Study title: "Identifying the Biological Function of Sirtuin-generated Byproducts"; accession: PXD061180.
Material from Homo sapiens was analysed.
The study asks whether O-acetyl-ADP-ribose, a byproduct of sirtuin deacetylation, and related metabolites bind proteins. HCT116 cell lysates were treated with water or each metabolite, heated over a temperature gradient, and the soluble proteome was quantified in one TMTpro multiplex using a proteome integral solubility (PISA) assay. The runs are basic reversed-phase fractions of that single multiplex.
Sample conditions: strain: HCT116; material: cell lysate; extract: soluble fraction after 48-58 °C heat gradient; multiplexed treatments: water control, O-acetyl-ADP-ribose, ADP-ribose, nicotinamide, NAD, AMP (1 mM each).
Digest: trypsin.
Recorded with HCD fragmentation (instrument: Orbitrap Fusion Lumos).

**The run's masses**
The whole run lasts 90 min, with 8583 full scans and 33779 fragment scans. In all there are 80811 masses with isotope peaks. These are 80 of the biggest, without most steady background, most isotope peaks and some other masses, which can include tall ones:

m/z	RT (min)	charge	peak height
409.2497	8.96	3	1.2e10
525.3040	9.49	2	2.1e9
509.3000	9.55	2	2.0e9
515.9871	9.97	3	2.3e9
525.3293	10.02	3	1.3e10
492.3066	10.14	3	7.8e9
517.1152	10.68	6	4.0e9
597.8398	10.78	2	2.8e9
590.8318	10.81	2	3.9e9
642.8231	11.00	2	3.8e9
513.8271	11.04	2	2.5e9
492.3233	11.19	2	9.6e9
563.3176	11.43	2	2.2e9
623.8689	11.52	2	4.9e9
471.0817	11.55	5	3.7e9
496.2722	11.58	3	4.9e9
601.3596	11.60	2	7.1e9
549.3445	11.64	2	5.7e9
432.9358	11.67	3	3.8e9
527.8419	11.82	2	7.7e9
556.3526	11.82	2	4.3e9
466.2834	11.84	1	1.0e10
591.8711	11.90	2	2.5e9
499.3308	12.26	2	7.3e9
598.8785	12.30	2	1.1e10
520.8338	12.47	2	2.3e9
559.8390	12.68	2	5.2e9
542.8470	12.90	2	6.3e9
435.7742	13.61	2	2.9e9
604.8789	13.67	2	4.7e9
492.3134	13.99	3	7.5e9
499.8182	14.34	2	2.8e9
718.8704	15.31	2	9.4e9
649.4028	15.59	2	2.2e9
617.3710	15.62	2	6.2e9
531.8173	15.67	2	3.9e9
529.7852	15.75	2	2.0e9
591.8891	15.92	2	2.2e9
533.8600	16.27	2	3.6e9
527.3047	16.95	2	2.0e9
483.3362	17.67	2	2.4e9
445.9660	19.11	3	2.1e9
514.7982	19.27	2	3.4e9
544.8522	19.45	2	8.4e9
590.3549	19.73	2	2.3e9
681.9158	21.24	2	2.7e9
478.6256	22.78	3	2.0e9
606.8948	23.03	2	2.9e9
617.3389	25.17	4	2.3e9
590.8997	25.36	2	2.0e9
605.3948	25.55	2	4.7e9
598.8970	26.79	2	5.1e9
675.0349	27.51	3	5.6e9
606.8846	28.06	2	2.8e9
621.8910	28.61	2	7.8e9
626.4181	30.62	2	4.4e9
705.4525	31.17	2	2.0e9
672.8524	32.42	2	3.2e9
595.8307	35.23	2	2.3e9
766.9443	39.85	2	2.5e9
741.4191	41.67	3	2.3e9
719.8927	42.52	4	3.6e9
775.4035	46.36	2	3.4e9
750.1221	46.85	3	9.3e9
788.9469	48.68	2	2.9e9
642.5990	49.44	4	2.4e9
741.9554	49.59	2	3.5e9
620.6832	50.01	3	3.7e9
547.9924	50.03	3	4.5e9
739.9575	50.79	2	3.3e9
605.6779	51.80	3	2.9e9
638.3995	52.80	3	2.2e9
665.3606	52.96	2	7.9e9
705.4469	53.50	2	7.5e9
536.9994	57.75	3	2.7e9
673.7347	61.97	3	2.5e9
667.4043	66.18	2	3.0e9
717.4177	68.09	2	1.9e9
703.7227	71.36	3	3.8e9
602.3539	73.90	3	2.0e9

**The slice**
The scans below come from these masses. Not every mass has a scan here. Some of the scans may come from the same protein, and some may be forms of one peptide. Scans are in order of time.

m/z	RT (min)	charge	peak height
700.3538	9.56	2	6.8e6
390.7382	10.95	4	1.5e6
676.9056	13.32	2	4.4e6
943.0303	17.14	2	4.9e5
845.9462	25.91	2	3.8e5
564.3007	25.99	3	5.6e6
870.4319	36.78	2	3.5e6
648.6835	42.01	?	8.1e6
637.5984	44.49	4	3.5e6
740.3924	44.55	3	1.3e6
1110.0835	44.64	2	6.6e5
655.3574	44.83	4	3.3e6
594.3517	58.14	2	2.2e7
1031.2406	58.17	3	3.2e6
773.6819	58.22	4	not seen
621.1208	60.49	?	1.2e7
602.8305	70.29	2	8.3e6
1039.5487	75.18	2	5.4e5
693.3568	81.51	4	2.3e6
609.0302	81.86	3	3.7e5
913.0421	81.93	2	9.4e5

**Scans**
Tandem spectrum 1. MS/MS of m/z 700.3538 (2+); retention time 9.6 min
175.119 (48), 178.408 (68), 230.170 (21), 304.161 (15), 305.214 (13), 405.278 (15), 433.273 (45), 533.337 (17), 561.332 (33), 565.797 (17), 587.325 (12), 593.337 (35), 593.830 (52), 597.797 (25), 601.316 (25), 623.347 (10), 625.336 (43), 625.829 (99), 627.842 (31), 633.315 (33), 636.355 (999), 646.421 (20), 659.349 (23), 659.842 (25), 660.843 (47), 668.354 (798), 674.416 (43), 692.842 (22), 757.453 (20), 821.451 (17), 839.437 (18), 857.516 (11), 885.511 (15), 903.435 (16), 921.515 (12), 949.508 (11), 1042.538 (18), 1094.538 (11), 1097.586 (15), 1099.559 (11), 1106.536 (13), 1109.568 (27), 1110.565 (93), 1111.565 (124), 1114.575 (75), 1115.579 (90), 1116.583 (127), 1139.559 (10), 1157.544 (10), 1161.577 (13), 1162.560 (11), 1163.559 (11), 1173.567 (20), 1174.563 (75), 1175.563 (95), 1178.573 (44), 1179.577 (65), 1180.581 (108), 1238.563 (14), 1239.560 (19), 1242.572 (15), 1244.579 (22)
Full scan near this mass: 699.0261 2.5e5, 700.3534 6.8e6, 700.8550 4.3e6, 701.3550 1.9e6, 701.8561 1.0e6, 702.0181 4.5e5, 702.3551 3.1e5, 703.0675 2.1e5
Proposed peptide: (+304.21)-QQLM(+15.99)QM(+15.99)ER (prob. 90%)
Source protein: Isoform 2 of Protein bicaudal D homolog 2 (BICD2, Q8TD16-2) (or a close relative)
Ion assignments: y1 175.12, y2 304.16, intact tag 305.21, a1 405.28, b1 433.27, a2 533.34, b2 561.33, a3 646.42, precursor-CH4SO(2+) 668.35, b3 674.42, b4-CH4SO 757.45, b4 821.45, b5-CH4SO 885.51, y7-CH4SO 903.44, a5 921.52, b5 949.51

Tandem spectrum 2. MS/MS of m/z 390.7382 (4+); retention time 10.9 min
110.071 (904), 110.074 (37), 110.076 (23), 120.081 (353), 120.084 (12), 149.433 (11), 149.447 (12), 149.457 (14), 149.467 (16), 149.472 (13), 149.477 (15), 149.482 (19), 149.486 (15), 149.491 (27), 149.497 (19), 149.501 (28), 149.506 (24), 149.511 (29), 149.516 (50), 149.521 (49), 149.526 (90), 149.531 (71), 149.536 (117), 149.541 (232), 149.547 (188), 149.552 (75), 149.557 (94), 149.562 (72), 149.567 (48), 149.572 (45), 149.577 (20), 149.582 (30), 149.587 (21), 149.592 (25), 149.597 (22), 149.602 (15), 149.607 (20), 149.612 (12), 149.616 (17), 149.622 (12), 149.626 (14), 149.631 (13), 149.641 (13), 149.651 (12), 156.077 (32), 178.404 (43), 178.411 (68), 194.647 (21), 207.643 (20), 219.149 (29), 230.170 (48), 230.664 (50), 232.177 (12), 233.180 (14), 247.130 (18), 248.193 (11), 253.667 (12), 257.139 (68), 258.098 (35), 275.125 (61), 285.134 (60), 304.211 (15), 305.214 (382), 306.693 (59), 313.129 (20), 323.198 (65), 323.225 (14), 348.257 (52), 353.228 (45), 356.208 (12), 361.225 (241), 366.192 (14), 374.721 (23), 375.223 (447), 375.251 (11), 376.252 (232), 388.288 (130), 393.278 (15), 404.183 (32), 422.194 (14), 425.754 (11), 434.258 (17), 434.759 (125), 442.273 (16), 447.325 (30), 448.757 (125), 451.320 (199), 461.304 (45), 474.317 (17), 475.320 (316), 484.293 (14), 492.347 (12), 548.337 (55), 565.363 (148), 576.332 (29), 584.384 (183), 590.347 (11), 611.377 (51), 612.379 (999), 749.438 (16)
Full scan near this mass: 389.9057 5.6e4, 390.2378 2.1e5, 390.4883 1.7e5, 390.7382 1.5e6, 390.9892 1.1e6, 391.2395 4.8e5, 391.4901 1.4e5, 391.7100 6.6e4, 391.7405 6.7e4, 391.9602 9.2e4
Proposed peptide: (+304.21)-AVHHFVNK(+304.21) (prob. 99%)
Source protein: Pseudouridylate synthase PUS7L (PUS7L, Q9H0K6)
Ion assignments: H immonium 110.07, F immonium 120.08, int HH-CO 247.13, int HF-CO 257.14, int HH 275.13, int HF 285.13, intact tag 305.21, b3(2+) 306.69, a1 348.26, b4(2+) 375.22, b1 376.25, int HHF 422.19, a2 447.33, b5(2+) 448.76, y1 451.32, b2 475.32, y2-NH3 548.34, y2 565.36, a3 584.38, b3 612.38, b4 749.44

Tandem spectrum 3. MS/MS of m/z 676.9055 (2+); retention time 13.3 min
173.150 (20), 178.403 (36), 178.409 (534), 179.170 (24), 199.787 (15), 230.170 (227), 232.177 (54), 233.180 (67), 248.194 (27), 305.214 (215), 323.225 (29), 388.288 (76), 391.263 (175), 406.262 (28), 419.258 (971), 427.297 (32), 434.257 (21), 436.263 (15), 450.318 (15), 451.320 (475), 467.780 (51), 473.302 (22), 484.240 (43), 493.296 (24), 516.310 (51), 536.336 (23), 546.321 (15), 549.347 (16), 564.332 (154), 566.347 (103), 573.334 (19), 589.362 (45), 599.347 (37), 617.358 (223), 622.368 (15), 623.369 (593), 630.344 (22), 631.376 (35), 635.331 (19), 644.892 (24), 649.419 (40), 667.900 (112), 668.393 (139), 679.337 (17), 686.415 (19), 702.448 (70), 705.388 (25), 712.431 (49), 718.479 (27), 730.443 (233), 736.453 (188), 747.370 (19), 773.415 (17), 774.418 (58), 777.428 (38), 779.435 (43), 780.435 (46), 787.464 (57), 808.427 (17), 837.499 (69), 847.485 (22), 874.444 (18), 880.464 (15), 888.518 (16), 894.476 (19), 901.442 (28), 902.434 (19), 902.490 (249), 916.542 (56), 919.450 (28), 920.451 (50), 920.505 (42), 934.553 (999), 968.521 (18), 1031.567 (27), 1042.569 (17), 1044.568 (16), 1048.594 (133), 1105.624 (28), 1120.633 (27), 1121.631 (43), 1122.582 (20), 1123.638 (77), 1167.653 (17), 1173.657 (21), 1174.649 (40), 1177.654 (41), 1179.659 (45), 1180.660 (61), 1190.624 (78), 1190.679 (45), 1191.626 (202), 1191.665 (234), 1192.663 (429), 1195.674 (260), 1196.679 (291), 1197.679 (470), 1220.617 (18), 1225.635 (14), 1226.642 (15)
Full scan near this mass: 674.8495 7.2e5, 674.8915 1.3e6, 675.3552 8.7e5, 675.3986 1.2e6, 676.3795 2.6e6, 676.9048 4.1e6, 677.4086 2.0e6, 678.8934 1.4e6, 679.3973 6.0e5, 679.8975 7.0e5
Proposed peptide: (+304.21)-NPTIGDK(+304.21) (prob. 99%)
Source protein: DNA-directed RNA polymerase I subunit RPA2 (POLR1B, Q9H9Y6)
Ion assignments: intact tag 305.21, a1 391.26, b1 419.26, y1 451.32, y6(2+) 467.78, int PTIGD 484.24, b2 516.31, y2 566.35, a3 589.36, b3-H2O 599.35, b3 617.36, y3 623.37, precursor-H2O(2+) 667.90, precursor-NH3(2+) 668.39, a4 702.45, b4-H2O 712.43, b4 730.44, y4 736.45, b5 787.46, y5 837.50, b6 902.49, y6-H2O 916.54, y6 934.55

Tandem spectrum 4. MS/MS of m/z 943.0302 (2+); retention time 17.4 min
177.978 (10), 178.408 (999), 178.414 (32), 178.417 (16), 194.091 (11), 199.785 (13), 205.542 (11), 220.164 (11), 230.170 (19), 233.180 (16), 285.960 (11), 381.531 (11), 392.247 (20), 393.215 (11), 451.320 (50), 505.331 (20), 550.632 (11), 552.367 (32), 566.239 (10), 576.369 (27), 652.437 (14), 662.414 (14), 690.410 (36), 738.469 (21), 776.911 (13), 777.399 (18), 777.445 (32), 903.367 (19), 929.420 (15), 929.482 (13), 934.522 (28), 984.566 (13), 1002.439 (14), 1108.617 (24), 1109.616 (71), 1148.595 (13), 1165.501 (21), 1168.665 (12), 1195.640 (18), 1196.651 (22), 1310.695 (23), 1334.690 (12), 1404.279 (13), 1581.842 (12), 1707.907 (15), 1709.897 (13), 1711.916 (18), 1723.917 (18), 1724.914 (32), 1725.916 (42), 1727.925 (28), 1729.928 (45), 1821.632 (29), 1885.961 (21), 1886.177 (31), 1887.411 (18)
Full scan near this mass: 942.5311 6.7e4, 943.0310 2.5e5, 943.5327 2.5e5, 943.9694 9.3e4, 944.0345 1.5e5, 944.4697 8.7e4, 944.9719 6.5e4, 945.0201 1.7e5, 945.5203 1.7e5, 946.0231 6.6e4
Proposed peptide: (+304.21)-SLANSPGSESVTK(+304.21) (prob. 90%)
Source protein: A-kinase anchor protein 13 (AKAP13, Q12802)
Ion assignments: b1 392.25, y1 451.32, b2 505.33, y2 552.37, b3 576.37, a4 662.41, b4 690.41, y4 738.47, b5 777.45, precursor-NH3(2+) 934.52, y8 1108.62, y9 1195.64, y9 iso1 1196.65

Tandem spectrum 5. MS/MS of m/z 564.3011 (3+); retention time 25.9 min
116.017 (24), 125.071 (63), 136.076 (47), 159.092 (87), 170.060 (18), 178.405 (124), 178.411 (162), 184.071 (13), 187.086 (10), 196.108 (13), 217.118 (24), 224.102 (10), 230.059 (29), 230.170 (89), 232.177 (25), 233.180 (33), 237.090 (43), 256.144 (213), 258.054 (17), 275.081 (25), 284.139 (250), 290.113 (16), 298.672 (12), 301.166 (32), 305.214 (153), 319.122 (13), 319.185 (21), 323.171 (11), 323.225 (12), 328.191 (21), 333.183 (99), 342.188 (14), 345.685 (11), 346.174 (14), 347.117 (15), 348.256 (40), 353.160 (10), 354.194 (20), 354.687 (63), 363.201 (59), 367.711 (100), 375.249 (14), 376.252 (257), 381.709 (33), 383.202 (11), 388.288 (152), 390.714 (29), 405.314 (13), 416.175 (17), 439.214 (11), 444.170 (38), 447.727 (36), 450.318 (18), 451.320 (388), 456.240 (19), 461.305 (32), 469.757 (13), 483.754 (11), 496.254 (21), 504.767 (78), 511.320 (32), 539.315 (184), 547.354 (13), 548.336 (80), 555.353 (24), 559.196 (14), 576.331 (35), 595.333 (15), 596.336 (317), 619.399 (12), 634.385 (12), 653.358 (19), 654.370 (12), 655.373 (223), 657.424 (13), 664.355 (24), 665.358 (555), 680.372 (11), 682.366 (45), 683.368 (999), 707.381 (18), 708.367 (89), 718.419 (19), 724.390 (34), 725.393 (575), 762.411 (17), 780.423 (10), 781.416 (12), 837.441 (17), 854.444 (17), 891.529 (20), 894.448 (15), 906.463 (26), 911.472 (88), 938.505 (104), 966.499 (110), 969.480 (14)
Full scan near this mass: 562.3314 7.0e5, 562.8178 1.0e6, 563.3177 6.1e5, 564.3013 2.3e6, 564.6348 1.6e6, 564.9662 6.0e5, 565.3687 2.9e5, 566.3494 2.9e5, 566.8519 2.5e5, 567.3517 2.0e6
Proposed peptide: (+304.21)-AYGSPWC(+57.02)NK(+304.21) (prob. 99%)
Source protein: CCR4-NOT transcription complex subunit 1 (CNOT1, A5YKK6)
Ion assignments: Y immonium 136.08, W immonium 159.09, int PW-CO 256.14, int C(+57.02)N 275.08, int PW 284.14, intact tag 305.21, int WC(+57.02)-CO 319.12, int WC(+57.02) 347.12, a1 348.26, y3-NH3(2+) 354.69, y3(2+) 363.20, b1 376.25, int PWC(+57.02) 444.17, y4-NH3(2+) 447.73, y1 451.32, y4(2+) 456.24, y5-NH3(2+) 496.25, y5(2+) 504.77, a2 511.32, b2 539.32, y2-H2O 547.35, y2-NH3 548.34, b3 596.34, a4 655.37, b4-H2O 665.36, b4 683.37, y3-H2O 707.38, y3-NH3 708.37, y3 725.39, b5-H2O 762.41, b5 780.42, y4-NH3 894.45, y4 911.47, a6 938.51, b6 966.50

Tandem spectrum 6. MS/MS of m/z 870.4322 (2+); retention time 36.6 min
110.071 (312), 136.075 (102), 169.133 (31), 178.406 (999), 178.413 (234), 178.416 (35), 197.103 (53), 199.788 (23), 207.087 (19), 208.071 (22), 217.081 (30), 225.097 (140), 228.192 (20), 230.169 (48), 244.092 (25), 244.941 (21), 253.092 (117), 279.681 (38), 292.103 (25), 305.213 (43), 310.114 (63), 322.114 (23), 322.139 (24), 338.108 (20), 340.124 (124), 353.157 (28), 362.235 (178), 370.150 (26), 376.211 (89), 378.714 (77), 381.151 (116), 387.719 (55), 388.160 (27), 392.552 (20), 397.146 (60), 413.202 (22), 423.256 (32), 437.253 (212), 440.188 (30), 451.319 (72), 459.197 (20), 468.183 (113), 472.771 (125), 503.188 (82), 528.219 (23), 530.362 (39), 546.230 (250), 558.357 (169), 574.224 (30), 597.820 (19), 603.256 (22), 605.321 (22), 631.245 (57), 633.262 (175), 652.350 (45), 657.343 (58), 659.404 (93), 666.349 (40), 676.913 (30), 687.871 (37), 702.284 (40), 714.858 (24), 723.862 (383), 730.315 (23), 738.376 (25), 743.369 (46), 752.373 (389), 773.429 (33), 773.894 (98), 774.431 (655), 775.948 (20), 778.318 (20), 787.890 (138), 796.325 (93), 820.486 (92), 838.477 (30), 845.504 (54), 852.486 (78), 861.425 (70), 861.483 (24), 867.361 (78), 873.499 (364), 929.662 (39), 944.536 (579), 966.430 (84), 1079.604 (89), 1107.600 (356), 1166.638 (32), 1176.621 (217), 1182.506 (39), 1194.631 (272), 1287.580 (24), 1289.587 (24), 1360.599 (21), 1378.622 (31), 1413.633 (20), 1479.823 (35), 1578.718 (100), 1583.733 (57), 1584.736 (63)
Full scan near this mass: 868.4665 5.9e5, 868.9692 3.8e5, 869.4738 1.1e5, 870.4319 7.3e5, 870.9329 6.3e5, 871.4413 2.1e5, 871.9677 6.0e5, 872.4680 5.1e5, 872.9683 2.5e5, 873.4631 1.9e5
Proposed peptide: (+304.21)-GPVTDVAYSHDGAF (prob. 99%)
Source protein: WD repeat-containing protein 1 (WDR1, O75083)
Ion assignments: H immonium 110.07, Y immonium 136.08, int SH-CO 197.10, int SH-H2O 207.09, int TD 217.08, int SH 225.10, int DGA 244.09, int HD 253.09, intact tag 305.21, int HDG 310.11, int SHD-H2O 322.11, int AYS 322.14, int SHD 340.12, b1 362.24, int YSH-H2O 370.15, int HDGA 381.15, int YSH 388.16, int SHDG 397.15, int PVTD 413.20, int AYSH 459.20, int YSHD 503.19, y5-H2O 528.22, a3 530.36, y5 546.23, b3 558.36, y6 633.26, b10-H2O(2+) 657.34, b4 659.40, b10(2+) 666.35, b11-H2O(2+) 714.86, b11(2+) 723.86, b12-H2O(2+) 743.37, b12(2+) 752.37, b5 774.43, y7-H2O 778.32, b13(2+) 787.89, y7 796.33, a6 845.50, precursor-H2O(2+) 861.43, y8 867.36, b6 873.50, b7 944.54, y9 966.43, a8 1079.60, b8 1107.60, a9 1166.64, b9-H2O 1176.62, y11 1182.51, b9 1194.63, y13 1378.62

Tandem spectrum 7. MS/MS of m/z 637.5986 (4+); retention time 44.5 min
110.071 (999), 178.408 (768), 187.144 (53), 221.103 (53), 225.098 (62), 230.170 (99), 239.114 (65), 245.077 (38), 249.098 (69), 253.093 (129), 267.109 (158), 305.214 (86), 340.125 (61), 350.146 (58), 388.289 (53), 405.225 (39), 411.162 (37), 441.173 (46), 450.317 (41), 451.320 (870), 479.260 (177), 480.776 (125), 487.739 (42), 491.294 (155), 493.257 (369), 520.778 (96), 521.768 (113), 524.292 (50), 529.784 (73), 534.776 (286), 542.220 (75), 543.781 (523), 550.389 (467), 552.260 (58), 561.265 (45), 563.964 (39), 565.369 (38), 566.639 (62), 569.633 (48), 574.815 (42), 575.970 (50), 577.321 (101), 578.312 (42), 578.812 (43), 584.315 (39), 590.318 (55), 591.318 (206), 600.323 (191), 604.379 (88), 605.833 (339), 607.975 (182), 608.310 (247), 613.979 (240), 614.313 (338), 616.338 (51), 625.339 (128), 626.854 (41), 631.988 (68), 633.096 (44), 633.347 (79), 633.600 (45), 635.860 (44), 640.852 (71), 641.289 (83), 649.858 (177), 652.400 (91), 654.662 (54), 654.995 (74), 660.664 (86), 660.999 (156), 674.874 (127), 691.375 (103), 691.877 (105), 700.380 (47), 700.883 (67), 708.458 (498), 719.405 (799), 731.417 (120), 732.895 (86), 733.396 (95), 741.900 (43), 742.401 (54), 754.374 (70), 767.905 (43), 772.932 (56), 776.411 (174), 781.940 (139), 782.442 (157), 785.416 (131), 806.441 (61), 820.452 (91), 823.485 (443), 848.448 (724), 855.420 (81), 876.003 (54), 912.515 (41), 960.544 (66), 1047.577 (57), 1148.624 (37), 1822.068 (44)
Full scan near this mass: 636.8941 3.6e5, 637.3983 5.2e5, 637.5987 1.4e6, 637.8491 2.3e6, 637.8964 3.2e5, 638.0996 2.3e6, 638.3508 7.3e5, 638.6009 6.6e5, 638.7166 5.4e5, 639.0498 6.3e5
Proposed peptide: (+304.21)-WLDEHTLVTTSHDASVK(+304.21) (prob. 99%)
Source protein: WD repeat-containing protein 1 (WDR1, O75083)
Ion assignments: H immonium 110.07, int HT-H2O 221.10, int SH 225.10, int HT 239.11, int DE 245.08, int EH-H2O 249.10, int HD 253.09, int EH 267.11, intact tag 305.21, int SHD 340.13, int SHDA 411.16, int TSHD 441.17, y1 451.32, y6(2+) 480.78, b1 491.29, b5(2+) 493.26, y7(2+) 524.29, b6-H2O(2+) 534.78, b6(2+) 543.78, y2 550.39, y8(2+) 574.82, b7-H2O(2+) 591.32, b7(2+) 600.32, b2 604.38, b13(3+) 613.98, b13(3+) iso1 614.31, y9-H2O(2+) 616.34, y9(2+) 625.34, precursor-H2O(4+) 633.10, precursor-NH3(4+) 633.35, precursor-NH3(4+) iso1 633.60, b8-H2O(2+) 640.85, b8(2+) 649.86, y10(2+) 674.87, b9-H2O(2+) 691.38, b9-H2O(2+) iso1 691.88, b9(2+) 700.38, b9(2+) iso1 700.88, y4 708.46, b3 719.41, y11(2+) 731.42, b10-H2O(2+) 741.90, b10-H2O(2+) iso1 742.40, y12-H2O(2+) 772.93, y12(2+) 781.94, y12(2+) iso1 782.44, b11-H2O(2+) 785.42, a4 820.45, y5 823.49, b4 848.45, y6 960.54, y7 1047.58, y8 1148.62

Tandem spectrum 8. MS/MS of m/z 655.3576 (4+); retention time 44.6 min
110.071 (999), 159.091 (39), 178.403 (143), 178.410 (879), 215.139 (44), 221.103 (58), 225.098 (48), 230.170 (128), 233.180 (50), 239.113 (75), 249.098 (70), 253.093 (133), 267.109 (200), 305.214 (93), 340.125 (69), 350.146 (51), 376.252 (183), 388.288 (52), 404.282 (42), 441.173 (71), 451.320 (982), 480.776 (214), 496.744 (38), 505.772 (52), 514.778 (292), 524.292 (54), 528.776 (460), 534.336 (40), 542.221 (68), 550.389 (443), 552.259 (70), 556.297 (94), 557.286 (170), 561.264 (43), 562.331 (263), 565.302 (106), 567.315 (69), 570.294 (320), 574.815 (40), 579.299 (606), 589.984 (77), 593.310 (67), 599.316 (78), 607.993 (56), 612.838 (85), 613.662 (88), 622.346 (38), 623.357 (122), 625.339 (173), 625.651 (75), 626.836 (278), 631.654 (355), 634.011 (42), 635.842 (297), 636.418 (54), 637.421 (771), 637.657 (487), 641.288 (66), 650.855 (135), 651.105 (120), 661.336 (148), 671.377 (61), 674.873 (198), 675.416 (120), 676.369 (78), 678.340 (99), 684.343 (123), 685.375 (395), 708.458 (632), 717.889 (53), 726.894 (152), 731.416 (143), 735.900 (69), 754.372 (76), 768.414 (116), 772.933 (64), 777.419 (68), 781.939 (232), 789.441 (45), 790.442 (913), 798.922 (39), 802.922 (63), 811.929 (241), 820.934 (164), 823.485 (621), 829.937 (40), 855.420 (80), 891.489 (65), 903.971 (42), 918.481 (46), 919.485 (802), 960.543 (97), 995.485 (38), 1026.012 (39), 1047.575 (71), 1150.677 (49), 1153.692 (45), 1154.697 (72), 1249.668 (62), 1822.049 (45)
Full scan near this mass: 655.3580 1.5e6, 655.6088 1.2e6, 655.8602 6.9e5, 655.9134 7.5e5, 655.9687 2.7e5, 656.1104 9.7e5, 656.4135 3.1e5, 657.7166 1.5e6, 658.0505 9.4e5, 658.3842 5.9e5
Compared with scan 7, the neutral mass is about 71.04 Da heavier. Recurring here: scan 7's y6(2+), y7, y7(2+), y8(2+), y9(2+), y10(2+), y11(2+) and y12(2+). Shifted by that mass, divided by the ion's charge: that scan's b1 to 562.33 (b2 here), b2 to 675.42 (b3 here), b3 to 790.44 (b4 here), b4 to 919.49 (b5 here), b5(2+) to 528.78 (b6(2+) here).
Proposed peptide: (+304.21)-AWLDEHTLVTTSHDASVK(+304.21) (prob. 99%)
Source protein: WD repeat-containing protein 1 (WDR1, O75083)
Ion assignments: H immonium 110.07, W immonium 159.09, int TL 215.14, int HT-H2O 221.10, int SH 225.10, int HT 239.11, int EH-H2O 249.10, int HD 253.09, int EH 267.11, intact tag 305.21, int SHD 340.13, b1 376.25, int TSHD 441.17, y1 451.32, y6(2+) 480.78, y7(2+) 524.29, b6(2+) 528.78, a2 534.34, y2 550.39, b2 562.33, y13(3+) 567.32, b7-H2O(2+) 570.29, y8(2+) 574.82, b7(2+) 579.30, b13(3+) 599.32, y9(2+) 625.34, b8-H2O(2+) 626.84, b8(2+) 635.84, y3 637.42, b14(3+) 637.66, precursor-H2O(4+) 650.86, precursor-NH3(4+) 651.11, b15(3+) 661.34, y10(2+) 674.87, b3 675.42, b9-H2O(2+) 676.37, b9(2+) 685.38, y4 708.46, b10-H2O(2+) 726.89, y11(2+) 731.42, b10(2+) 735.90, y12-H2O(2+) 772.93, b11-H2O(2+) 777.42, y12(2+) 781.94, b4 790.44, b12-H2O(2+) 820.93, y5 823.49, b12(2+) 829.94, a5 891.49, b5 919.49, y6 960.54, b16-H2O(2+) 1026.01, y7 1047.58, y9 1249.67

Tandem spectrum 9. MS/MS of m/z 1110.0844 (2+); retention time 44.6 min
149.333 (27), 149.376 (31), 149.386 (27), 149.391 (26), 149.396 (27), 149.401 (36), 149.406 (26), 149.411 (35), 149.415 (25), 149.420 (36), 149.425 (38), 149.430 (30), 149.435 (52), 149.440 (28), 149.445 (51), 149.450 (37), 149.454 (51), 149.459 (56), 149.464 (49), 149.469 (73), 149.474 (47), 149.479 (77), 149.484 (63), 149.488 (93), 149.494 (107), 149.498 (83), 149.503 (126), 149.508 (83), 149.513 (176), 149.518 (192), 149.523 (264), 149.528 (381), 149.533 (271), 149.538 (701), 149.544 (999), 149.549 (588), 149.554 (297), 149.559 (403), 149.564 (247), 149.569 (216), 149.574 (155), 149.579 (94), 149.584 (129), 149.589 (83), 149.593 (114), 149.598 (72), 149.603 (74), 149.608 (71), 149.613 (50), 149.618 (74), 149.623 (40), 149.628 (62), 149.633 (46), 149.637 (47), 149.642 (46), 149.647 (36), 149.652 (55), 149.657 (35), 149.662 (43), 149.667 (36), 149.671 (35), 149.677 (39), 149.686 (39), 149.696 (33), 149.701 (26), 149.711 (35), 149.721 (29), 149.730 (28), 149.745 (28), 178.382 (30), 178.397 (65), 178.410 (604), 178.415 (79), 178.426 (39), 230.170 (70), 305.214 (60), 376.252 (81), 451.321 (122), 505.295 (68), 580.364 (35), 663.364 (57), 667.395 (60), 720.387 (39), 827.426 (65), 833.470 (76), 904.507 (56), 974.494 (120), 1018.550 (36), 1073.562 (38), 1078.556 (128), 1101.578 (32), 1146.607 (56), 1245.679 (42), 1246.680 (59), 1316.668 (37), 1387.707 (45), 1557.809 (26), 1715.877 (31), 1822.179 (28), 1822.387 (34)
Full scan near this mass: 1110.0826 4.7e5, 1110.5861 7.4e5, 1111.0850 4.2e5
Proposed peptide: (+304.21)-AEGTGLANQVFC(+57.02)SEK(+304.21) (prob. 90%)
Source protein: Isoform 2 of Protein bicaudal D homolog 2 (BICD2, Q8TD16-2)
Ion assignments: intact tag 305.21, b1 376.25, y1 451.32, b2 505.30, y2 580.36, b4 663.36, y3 667.40, b5 720.39, y4 827.43, b6 833.47, b7 904.51, y5 974.49, b8 1018.55, y6 1073.56, precursor-NH3(2+) 1101.58, b9 1146.61, b10 1245.68, b10 iso1 1246.68

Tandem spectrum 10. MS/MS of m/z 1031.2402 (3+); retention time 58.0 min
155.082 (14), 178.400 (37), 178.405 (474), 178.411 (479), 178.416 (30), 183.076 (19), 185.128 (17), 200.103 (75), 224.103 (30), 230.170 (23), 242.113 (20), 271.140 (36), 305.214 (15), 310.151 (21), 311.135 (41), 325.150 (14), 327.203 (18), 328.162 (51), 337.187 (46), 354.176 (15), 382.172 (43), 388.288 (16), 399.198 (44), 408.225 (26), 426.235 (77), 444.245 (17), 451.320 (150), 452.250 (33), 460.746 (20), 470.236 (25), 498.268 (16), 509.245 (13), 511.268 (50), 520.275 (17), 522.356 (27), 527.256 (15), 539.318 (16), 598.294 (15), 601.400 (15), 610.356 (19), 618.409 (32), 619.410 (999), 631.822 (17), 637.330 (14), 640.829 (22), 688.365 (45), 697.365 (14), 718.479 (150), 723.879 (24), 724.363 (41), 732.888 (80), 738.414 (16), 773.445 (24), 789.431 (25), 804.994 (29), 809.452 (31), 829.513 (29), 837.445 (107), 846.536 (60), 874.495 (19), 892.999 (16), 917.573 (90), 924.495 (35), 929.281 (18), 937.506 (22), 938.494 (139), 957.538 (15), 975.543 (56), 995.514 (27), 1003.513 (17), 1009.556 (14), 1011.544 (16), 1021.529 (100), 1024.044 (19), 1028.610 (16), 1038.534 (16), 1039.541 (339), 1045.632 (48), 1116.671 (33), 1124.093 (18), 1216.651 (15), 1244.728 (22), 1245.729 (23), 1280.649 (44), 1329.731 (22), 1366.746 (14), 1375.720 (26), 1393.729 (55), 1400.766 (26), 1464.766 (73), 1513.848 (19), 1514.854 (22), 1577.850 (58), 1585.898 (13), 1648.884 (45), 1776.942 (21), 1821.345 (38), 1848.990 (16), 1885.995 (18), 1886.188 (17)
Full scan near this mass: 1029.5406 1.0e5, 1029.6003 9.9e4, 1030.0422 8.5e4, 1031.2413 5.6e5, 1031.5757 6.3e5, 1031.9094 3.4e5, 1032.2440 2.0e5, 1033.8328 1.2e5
Proposed peptide: (+304.21)-M(+15.99)QGSITTPGSIALAQAQAQAQVPAK(+304.21) (prob. 99%)
Source protein: CCR4-NOT transcription complex subunit 1 (CNOT1, A5YKK6)
Ion assignments: int PG 155.08, int IA 185.13, int AQ 200.10, int PGS-H2O 224.10, int PGS 242.11, int AQA 271.14, intact tag 305.21, int QAQ 328.16, int AQAQ 399.20, int PGSIA 426.24, y1 451.32, b1 452.25, y2 522.36, int PGSIAL 539.32, y3-H2O 601.40, y3 619.41, b3 637.33, y4 718.48, b4 724.36, b5-CH4SO 773.45, a5 809.45, y5-NH3 829.51, b5 837.45, y5 846.54, b6-CH4SO 874.50, y6 917.57, b6 938.49, b7-CH4SO 975.54, a7 1011.54, b7-H2O 1021.53, y7-NH3 1028.61, b7 1039.54, y7 1045.63, y8 1116.67, b10-CH4SO 1216.65, y9 1244.73, y9 iso1 1245.73, b10 1280.65, b11-CH4SO 1329.73, b11-H2O 1375.72, b11 1393.73, b12-CH4SO 1400.77, b12 1464.77, b13-CH4SO 1513.85, y12 1514.85, b13 1577.85, b14 1648.88, b15 1776.94

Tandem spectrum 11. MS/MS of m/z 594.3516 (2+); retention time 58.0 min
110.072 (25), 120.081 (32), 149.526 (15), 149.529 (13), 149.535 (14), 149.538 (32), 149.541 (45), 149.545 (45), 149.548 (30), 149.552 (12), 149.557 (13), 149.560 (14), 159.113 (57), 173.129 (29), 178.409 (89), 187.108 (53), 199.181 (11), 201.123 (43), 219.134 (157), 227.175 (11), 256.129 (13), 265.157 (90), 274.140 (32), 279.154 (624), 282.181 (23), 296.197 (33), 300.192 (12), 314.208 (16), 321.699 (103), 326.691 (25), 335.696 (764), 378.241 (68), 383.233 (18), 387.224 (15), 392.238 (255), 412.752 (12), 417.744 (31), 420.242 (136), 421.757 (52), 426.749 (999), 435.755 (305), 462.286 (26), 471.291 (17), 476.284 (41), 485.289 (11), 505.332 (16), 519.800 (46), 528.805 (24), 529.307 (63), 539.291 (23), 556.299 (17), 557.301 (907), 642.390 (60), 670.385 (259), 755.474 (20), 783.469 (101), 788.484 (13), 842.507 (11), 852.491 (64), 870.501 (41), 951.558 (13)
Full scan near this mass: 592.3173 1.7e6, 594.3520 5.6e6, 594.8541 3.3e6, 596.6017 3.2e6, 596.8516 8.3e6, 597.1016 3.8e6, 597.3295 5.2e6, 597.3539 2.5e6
Proposed peptide: (+304.21)-DHLLSVSL (prob. 99%)
Source protein: WD repeat-containing protein 1 (WDR1, O75083)
Ion assignments: H immonium 110.07, int SV-CO 159.11, int SV 187.11, int LL-CO 199.18, y2-H2O 201.12, y2 219.13, int LL 227.18, int SVS-H2O 256.13, int SVS 274.14, int LLS-H2O 296.20, y3-H2O 300.19, int LLS 314.21, b4-H2O(2+) 383.23, y4-H2O 387.22, b4(2+) 392.24, b1 420.24, b5-H2O(2+) 426.75, b5(2+) 435.76, b6-H2O(2+) 476.28, b6(2+) 485.29, b7-H2O(2+) 519.80, b7(2+) 528.81, a2 529.31, b2-H2O 539.29, b2 557.30, a3 642.39, b3 670.39, a4 755.47, b4 783.47, a5 842.51, b5-H2O 852.49, b5 870.50, b6-H2O 951.56

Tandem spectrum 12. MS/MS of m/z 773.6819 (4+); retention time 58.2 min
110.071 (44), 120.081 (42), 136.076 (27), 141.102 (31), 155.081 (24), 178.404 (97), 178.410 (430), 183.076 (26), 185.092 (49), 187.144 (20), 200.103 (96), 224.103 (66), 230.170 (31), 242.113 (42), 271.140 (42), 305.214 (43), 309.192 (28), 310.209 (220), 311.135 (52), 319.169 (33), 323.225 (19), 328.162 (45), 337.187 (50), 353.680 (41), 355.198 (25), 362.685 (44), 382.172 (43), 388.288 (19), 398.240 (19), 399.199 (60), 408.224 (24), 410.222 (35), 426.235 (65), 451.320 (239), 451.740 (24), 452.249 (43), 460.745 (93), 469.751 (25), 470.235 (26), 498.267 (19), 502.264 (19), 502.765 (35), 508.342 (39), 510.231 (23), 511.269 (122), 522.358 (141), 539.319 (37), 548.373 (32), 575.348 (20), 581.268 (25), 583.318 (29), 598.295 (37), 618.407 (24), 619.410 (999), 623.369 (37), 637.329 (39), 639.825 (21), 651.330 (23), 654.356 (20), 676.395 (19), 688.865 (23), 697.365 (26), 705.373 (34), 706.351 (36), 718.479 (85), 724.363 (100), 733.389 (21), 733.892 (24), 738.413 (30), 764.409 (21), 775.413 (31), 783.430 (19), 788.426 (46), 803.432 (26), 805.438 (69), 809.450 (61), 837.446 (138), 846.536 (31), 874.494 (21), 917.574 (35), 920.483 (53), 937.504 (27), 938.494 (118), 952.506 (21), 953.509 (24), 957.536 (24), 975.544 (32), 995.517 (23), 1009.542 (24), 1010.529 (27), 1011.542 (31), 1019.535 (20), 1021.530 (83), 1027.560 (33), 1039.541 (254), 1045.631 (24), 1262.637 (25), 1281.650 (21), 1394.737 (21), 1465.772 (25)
The same neutral mass as scan 10, at another charge and at about the same time. The peaks in common include scan 10's b7, y1, y2, y3, y4, y5, y6 and y7.
Proposed peptide: (+304.21)-M(+15.99)QGSITTPGSIALAQAQAQAQVPAK(+304.21) (prob. 99%)
Source protein: CCR4-NOT transcription complex subunit 1 (CNOT1, A5YKK6)
Ion assignments: int PG 155.08, int AQ 200.10, int PGS-H2O 224.10, int PGS 242.11, int AQA 271.14, intact tag 305.21, y3(2+) 310.21, int QAQ 328.16, int PGSI 355.20, int AQAQ 399.20, int PGSIA 426.24, y1 451.32, b1 452.25, y2 522.36, int PGSIAL 539.32, y3 619.41, b3 637.33, b4-H2O 706.35, y4 718.48, b4 724.36, a5 809.45, b5 837.45, y5 846.54, b6-CH4SO 874.49, y6 917.57, b6-H2O 920.48, b6 938.49, b7-CH4SO 975.54, a7 1011.54, b7-H2O 1021.53, b7 1039.54, y7 1045.63, b10-H2O 1262.64

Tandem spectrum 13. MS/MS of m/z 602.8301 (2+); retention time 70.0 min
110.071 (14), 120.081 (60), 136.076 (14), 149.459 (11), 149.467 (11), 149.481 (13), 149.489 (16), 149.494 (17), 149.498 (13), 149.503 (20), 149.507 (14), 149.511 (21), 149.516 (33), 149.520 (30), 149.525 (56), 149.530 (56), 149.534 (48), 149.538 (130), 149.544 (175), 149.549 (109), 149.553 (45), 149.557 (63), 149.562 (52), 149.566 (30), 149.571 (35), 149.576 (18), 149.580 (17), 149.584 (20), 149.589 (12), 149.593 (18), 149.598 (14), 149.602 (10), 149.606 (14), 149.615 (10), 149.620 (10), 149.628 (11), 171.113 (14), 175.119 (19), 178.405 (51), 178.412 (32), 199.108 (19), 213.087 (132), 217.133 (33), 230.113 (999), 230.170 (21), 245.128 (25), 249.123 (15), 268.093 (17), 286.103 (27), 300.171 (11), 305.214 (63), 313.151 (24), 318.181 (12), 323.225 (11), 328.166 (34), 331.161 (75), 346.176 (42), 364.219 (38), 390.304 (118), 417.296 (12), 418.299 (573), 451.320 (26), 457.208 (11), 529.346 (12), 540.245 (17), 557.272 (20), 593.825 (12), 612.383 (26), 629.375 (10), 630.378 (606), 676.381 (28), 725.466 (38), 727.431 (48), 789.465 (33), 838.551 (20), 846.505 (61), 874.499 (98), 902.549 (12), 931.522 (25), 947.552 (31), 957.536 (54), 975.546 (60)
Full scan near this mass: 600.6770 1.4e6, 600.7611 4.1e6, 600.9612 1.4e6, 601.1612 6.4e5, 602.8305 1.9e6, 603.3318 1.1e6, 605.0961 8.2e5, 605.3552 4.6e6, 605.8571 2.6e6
Proposed peptide: (+304.21)-LPDPFTPN (prob. 95%)
Source protein: CCR4-NOT transcription complex subunit 1 (CNOT1, A5YKK6)
Ion assignments: F immonium 120.08, int TP-CO 171.11, int TP 199.11, y2-NH3 213.09, int PF-CO 217.13, y2 230.11, int PF 245.13, int FT 249.12, intact tag 305.21, y3-H2O 313.15, int PFT-H2O 328.17, y3 331.16, int PFT 346.18, a1 390.30, b1 418.30, int PDPF 457.21, y5-H2O 557.27, precursor-H2O(2+) 593.83, b3 630.38, b4 727.43, a5 846.51, b5 874.50, a6 947.55, b6-H2O 957.54, b6 975.55

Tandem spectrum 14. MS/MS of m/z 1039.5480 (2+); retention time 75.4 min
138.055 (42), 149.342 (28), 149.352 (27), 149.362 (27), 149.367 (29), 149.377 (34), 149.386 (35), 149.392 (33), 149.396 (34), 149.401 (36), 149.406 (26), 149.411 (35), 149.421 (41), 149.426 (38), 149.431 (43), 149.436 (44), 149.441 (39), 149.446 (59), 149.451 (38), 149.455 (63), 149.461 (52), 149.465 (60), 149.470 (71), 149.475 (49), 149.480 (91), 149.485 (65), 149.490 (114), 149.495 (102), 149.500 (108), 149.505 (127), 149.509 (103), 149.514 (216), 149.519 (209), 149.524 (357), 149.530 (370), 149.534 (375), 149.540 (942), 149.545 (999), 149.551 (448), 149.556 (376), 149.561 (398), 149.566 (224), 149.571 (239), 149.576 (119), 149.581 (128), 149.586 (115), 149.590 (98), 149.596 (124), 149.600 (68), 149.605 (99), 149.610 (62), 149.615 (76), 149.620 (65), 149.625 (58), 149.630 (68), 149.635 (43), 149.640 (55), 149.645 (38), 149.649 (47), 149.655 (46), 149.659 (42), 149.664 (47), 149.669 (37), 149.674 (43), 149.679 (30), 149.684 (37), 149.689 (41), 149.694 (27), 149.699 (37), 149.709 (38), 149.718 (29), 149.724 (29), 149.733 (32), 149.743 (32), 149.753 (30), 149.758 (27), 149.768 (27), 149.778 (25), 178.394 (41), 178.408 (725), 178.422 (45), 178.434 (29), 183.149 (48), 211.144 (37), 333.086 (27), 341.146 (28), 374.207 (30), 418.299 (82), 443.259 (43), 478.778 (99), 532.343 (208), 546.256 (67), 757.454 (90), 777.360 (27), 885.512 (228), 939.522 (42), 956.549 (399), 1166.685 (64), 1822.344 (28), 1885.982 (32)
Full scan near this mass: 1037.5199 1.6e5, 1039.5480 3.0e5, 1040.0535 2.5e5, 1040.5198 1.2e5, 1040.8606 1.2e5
Proposed peptide: (+304.21)-LNPQQAPLYGDC(+57.02)VVTV (prob. 55%)
Source protein: A-kinase anchor protein 13 (AKAP13, Q12802), if the peptide is right
Ion assignments: b1 418.30, b2 532.34, b4 757.45, b5 885.51, b6-NH3 939.52, b6 956.55, b8 1166.69

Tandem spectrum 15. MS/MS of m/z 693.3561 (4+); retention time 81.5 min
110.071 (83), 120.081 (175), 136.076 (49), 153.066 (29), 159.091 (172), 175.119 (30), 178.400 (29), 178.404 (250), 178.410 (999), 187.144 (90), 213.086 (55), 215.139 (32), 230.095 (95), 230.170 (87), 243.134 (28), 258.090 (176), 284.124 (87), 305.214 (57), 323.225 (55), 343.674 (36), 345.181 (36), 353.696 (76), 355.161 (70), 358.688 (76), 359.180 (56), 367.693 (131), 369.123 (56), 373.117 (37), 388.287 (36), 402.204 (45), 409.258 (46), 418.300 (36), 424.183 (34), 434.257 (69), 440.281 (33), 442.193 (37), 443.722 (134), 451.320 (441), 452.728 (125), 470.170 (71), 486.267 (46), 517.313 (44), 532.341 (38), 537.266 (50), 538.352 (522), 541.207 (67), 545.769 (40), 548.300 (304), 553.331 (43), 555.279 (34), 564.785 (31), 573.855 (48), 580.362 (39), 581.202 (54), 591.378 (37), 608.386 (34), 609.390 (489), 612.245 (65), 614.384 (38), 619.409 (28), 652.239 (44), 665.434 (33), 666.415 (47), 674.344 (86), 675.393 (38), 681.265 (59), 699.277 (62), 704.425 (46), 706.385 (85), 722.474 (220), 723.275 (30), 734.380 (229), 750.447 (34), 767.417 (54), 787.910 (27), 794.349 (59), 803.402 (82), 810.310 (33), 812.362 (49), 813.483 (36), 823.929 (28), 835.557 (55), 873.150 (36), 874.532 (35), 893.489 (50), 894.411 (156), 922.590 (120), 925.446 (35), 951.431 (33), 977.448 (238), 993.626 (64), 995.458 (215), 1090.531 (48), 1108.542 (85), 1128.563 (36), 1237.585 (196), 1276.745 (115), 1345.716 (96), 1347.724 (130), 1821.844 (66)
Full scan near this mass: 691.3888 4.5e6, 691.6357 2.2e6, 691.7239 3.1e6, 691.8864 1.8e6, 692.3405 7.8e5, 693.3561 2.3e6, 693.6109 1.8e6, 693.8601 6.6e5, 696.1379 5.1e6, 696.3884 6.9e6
Proposed peptide: (+304.21)-ENWC(+57.02)TIEPC(+57.02)PDAASLLASK(+304.21) (prob. 99%)
Source protein: A-kinase anchor protein 13 (AKAP13, Q12802)
Ion assignments: W immonium 159.09, int TI-CO 187.14, int PD 213.09, int TI 215.14, int PC(+57.02)-CO 230.10, int IE 243.13, int PC(+57.02) 258.09, int PDA 284.12, intact tag 305.21, int PDAA 355.16, int C(+57.02)PD 373.12, b1 434.26, int PDAAS 442.19, y1 451.32, int PC(+57.02)PD 470.17, y2 538.35, int PC(+57.02)PDA 541.21, b2 548.30, int PDAASL 555.28, y3-H2O 591.38, y3 609.39, int PC(+57.02)PDAA 612.25, a3 706.39, y4 722.47, b3 734.38, y12(2+) 767.42, y5 835.56, b4 894.41, y6 922.59, b5-H2O 977.45, y7 993.63, b5 995.46, b6-H2O 1090.53, b6 1108.54, b7 1237.59, y10 1276.75

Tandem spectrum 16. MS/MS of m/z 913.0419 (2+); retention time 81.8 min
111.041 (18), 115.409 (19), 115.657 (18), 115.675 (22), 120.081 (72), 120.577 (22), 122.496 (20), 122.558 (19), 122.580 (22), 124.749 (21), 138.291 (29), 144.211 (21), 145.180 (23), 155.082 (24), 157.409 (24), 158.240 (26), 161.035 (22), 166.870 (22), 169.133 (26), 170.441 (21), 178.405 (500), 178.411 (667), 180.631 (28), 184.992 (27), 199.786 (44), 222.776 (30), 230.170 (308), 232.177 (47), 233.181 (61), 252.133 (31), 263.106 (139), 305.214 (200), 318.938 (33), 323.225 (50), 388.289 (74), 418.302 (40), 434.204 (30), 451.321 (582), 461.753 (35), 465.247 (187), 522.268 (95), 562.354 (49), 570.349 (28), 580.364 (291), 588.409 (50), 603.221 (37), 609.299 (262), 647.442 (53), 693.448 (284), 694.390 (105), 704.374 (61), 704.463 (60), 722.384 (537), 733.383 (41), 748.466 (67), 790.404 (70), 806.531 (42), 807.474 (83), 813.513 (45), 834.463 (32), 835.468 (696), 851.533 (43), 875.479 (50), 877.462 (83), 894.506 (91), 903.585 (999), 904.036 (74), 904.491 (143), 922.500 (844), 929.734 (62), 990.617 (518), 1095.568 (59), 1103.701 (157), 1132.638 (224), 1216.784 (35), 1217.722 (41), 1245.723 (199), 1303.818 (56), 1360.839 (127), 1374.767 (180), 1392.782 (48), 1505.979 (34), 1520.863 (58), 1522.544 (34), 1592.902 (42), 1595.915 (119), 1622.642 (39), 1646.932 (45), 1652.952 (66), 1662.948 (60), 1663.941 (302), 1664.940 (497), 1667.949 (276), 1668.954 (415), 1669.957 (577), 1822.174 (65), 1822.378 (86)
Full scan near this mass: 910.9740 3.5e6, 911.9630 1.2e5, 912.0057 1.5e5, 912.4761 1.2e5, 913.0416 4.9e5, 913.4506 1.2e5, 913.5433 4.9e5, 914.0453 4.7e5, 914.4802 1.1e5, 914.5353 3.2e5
Proposed peptide: (+304.21)-C(+57.02)GSLLSPLLEK(+304.21) (prob. 99%)
Source protein: DNA-directed RNA polymerase I subunit RPA2 (POLR1B, Q9H9Y6)
Ion assignments: intact tag 305.21, y1 451.32, b1 465.25, b2 522.27, y2-H2O 562.35, y2 580.36, b3 609.30, y3 693.45, a4 694.39, b4-H2O 704.37, b4 722.38, y4 806.53, a5 807.47, b5 835.47, a6 894.51, y5 903.59, precursor-H2O(2+) 904.04, b6-H2O 904.49, b6 922.50, y6 990.62, y7 1103.70, b8 1132.64, y8 1216.78, a9 1217.72, b9 1245.72, y9 1303.82, y10 1360.84, b10 1374.77

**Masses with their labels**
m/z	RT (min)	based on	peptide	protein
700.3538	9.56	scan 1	(+304.21)-QQLM(+15.99)QM(+15.99)ER	BICD2 (or a close relative)
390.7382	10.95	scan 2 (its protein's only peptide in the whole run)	(+304.21)-AVHHFVNK(+304.21)	PUS7L (rests on one peptide)
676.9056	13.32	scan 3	(+304.21)-NPTIGDK(+304.21)	POLR1B
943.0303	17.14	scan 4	(+304.21)-SLANSPGSESVTK(+304.21)	AKAP13
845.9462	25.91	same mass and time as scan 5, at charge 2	(+304.21)-AYGSPWC(+57.02)NK(+304.21)	CNOT1
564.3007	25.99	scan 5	(+304.21)-AYGSPWC(+57.02)NK(+304.21)	CNOT1
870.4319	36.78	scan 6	(+304.21)-GPVTDVAYSHDGAF	WDR1
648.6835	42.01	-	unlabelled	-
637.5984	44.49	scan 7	(+304.21)-WLDEHTLVTTSHDASVK(+304.21)	WDR1
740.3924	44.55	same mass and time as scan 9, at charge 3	(+304.21)-AEGTGLANQVFC(+57.02)SEK(+304.21)	BICD2
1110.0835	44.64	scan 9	(+304.21)-AEGTGLANQVFC(+57.02)SEK(+304.21)	BICD2
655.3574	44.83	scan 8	(+304.21)-AWLDEHTLVTTSHDASVK(+304.21)	WDR1
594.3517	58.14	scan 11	(+304.21)-DHLLSVSL	WDR1
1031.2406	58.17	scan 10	(+304.21)-M(+15.99)QGSITTPGSIALAQAQAQAQVPAK(+304.21)	CNOT1
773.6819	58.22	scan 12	(+304.21)-M(+15.99)QGSITTPGSIALAQAQAQAQVPAK(+304.21)	CNOT1
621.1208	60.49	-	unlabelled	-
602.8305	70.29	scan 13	(+304.21)-LPDPFTPN	CNOT1
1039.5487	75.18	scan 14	(+304.21)-LNPQQAPLYGDC(+57.02)VVTV (uncertain)	AKAP13, if the peptide is right
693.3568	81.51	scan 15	(+304.21)-ENWC(+57.02)TIEPC(+57.02)PDAASLLASK(+304.21)	AKAP13
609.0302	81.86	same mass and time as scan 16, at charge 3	(+304.21)-C(+57.02)GSLLSPLLEK(+304.21)	POLR1B
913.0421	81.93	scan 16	(+304.21)-C(+57.02)GSLLSPLLEK(+304.21)	POLR1B

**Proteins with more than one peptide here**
- Scans 1 and 9: 2 peptides of Isoform 2 of Protein bicaudal D homolog 2 (BICD2, Q8TD16-2). These scans cover residues 350-357 and 835-849 of its 855 residues. 1 of the peptides could also come from a close relative.
- Scans 3 and 16: 2 peptides of DNA-directed RNA polymerase I subunit RPA2 (POLR1B, Q9H9Y6). These scans cover residues 876-882 and 1073-1083 of its 1135 residues.
- Scans 4 and 15: 2 peptides of A-kinase anchor protein 13 (AKAP13, Q12802). These scans cover residues 786-798 and 1391-1409 of its 2813 residues. Scan 14 may belong here too.
- Scans 5, 10, 12 and 13: 3 peptides of CCR4-NOT transcription complex subunit 1 (CNOT1, A5YKK6). These scans cover residues 1005-1029, 1700-1708 and 2142-2149 of its 2376 residues.
- Scans 6, 7, 8 and 11: 4 peptides of WD repeat-containing protein 1 (WDR1, O75083). These scans cover residues 290-297, 490-503 and 583-600 of its 606 residues.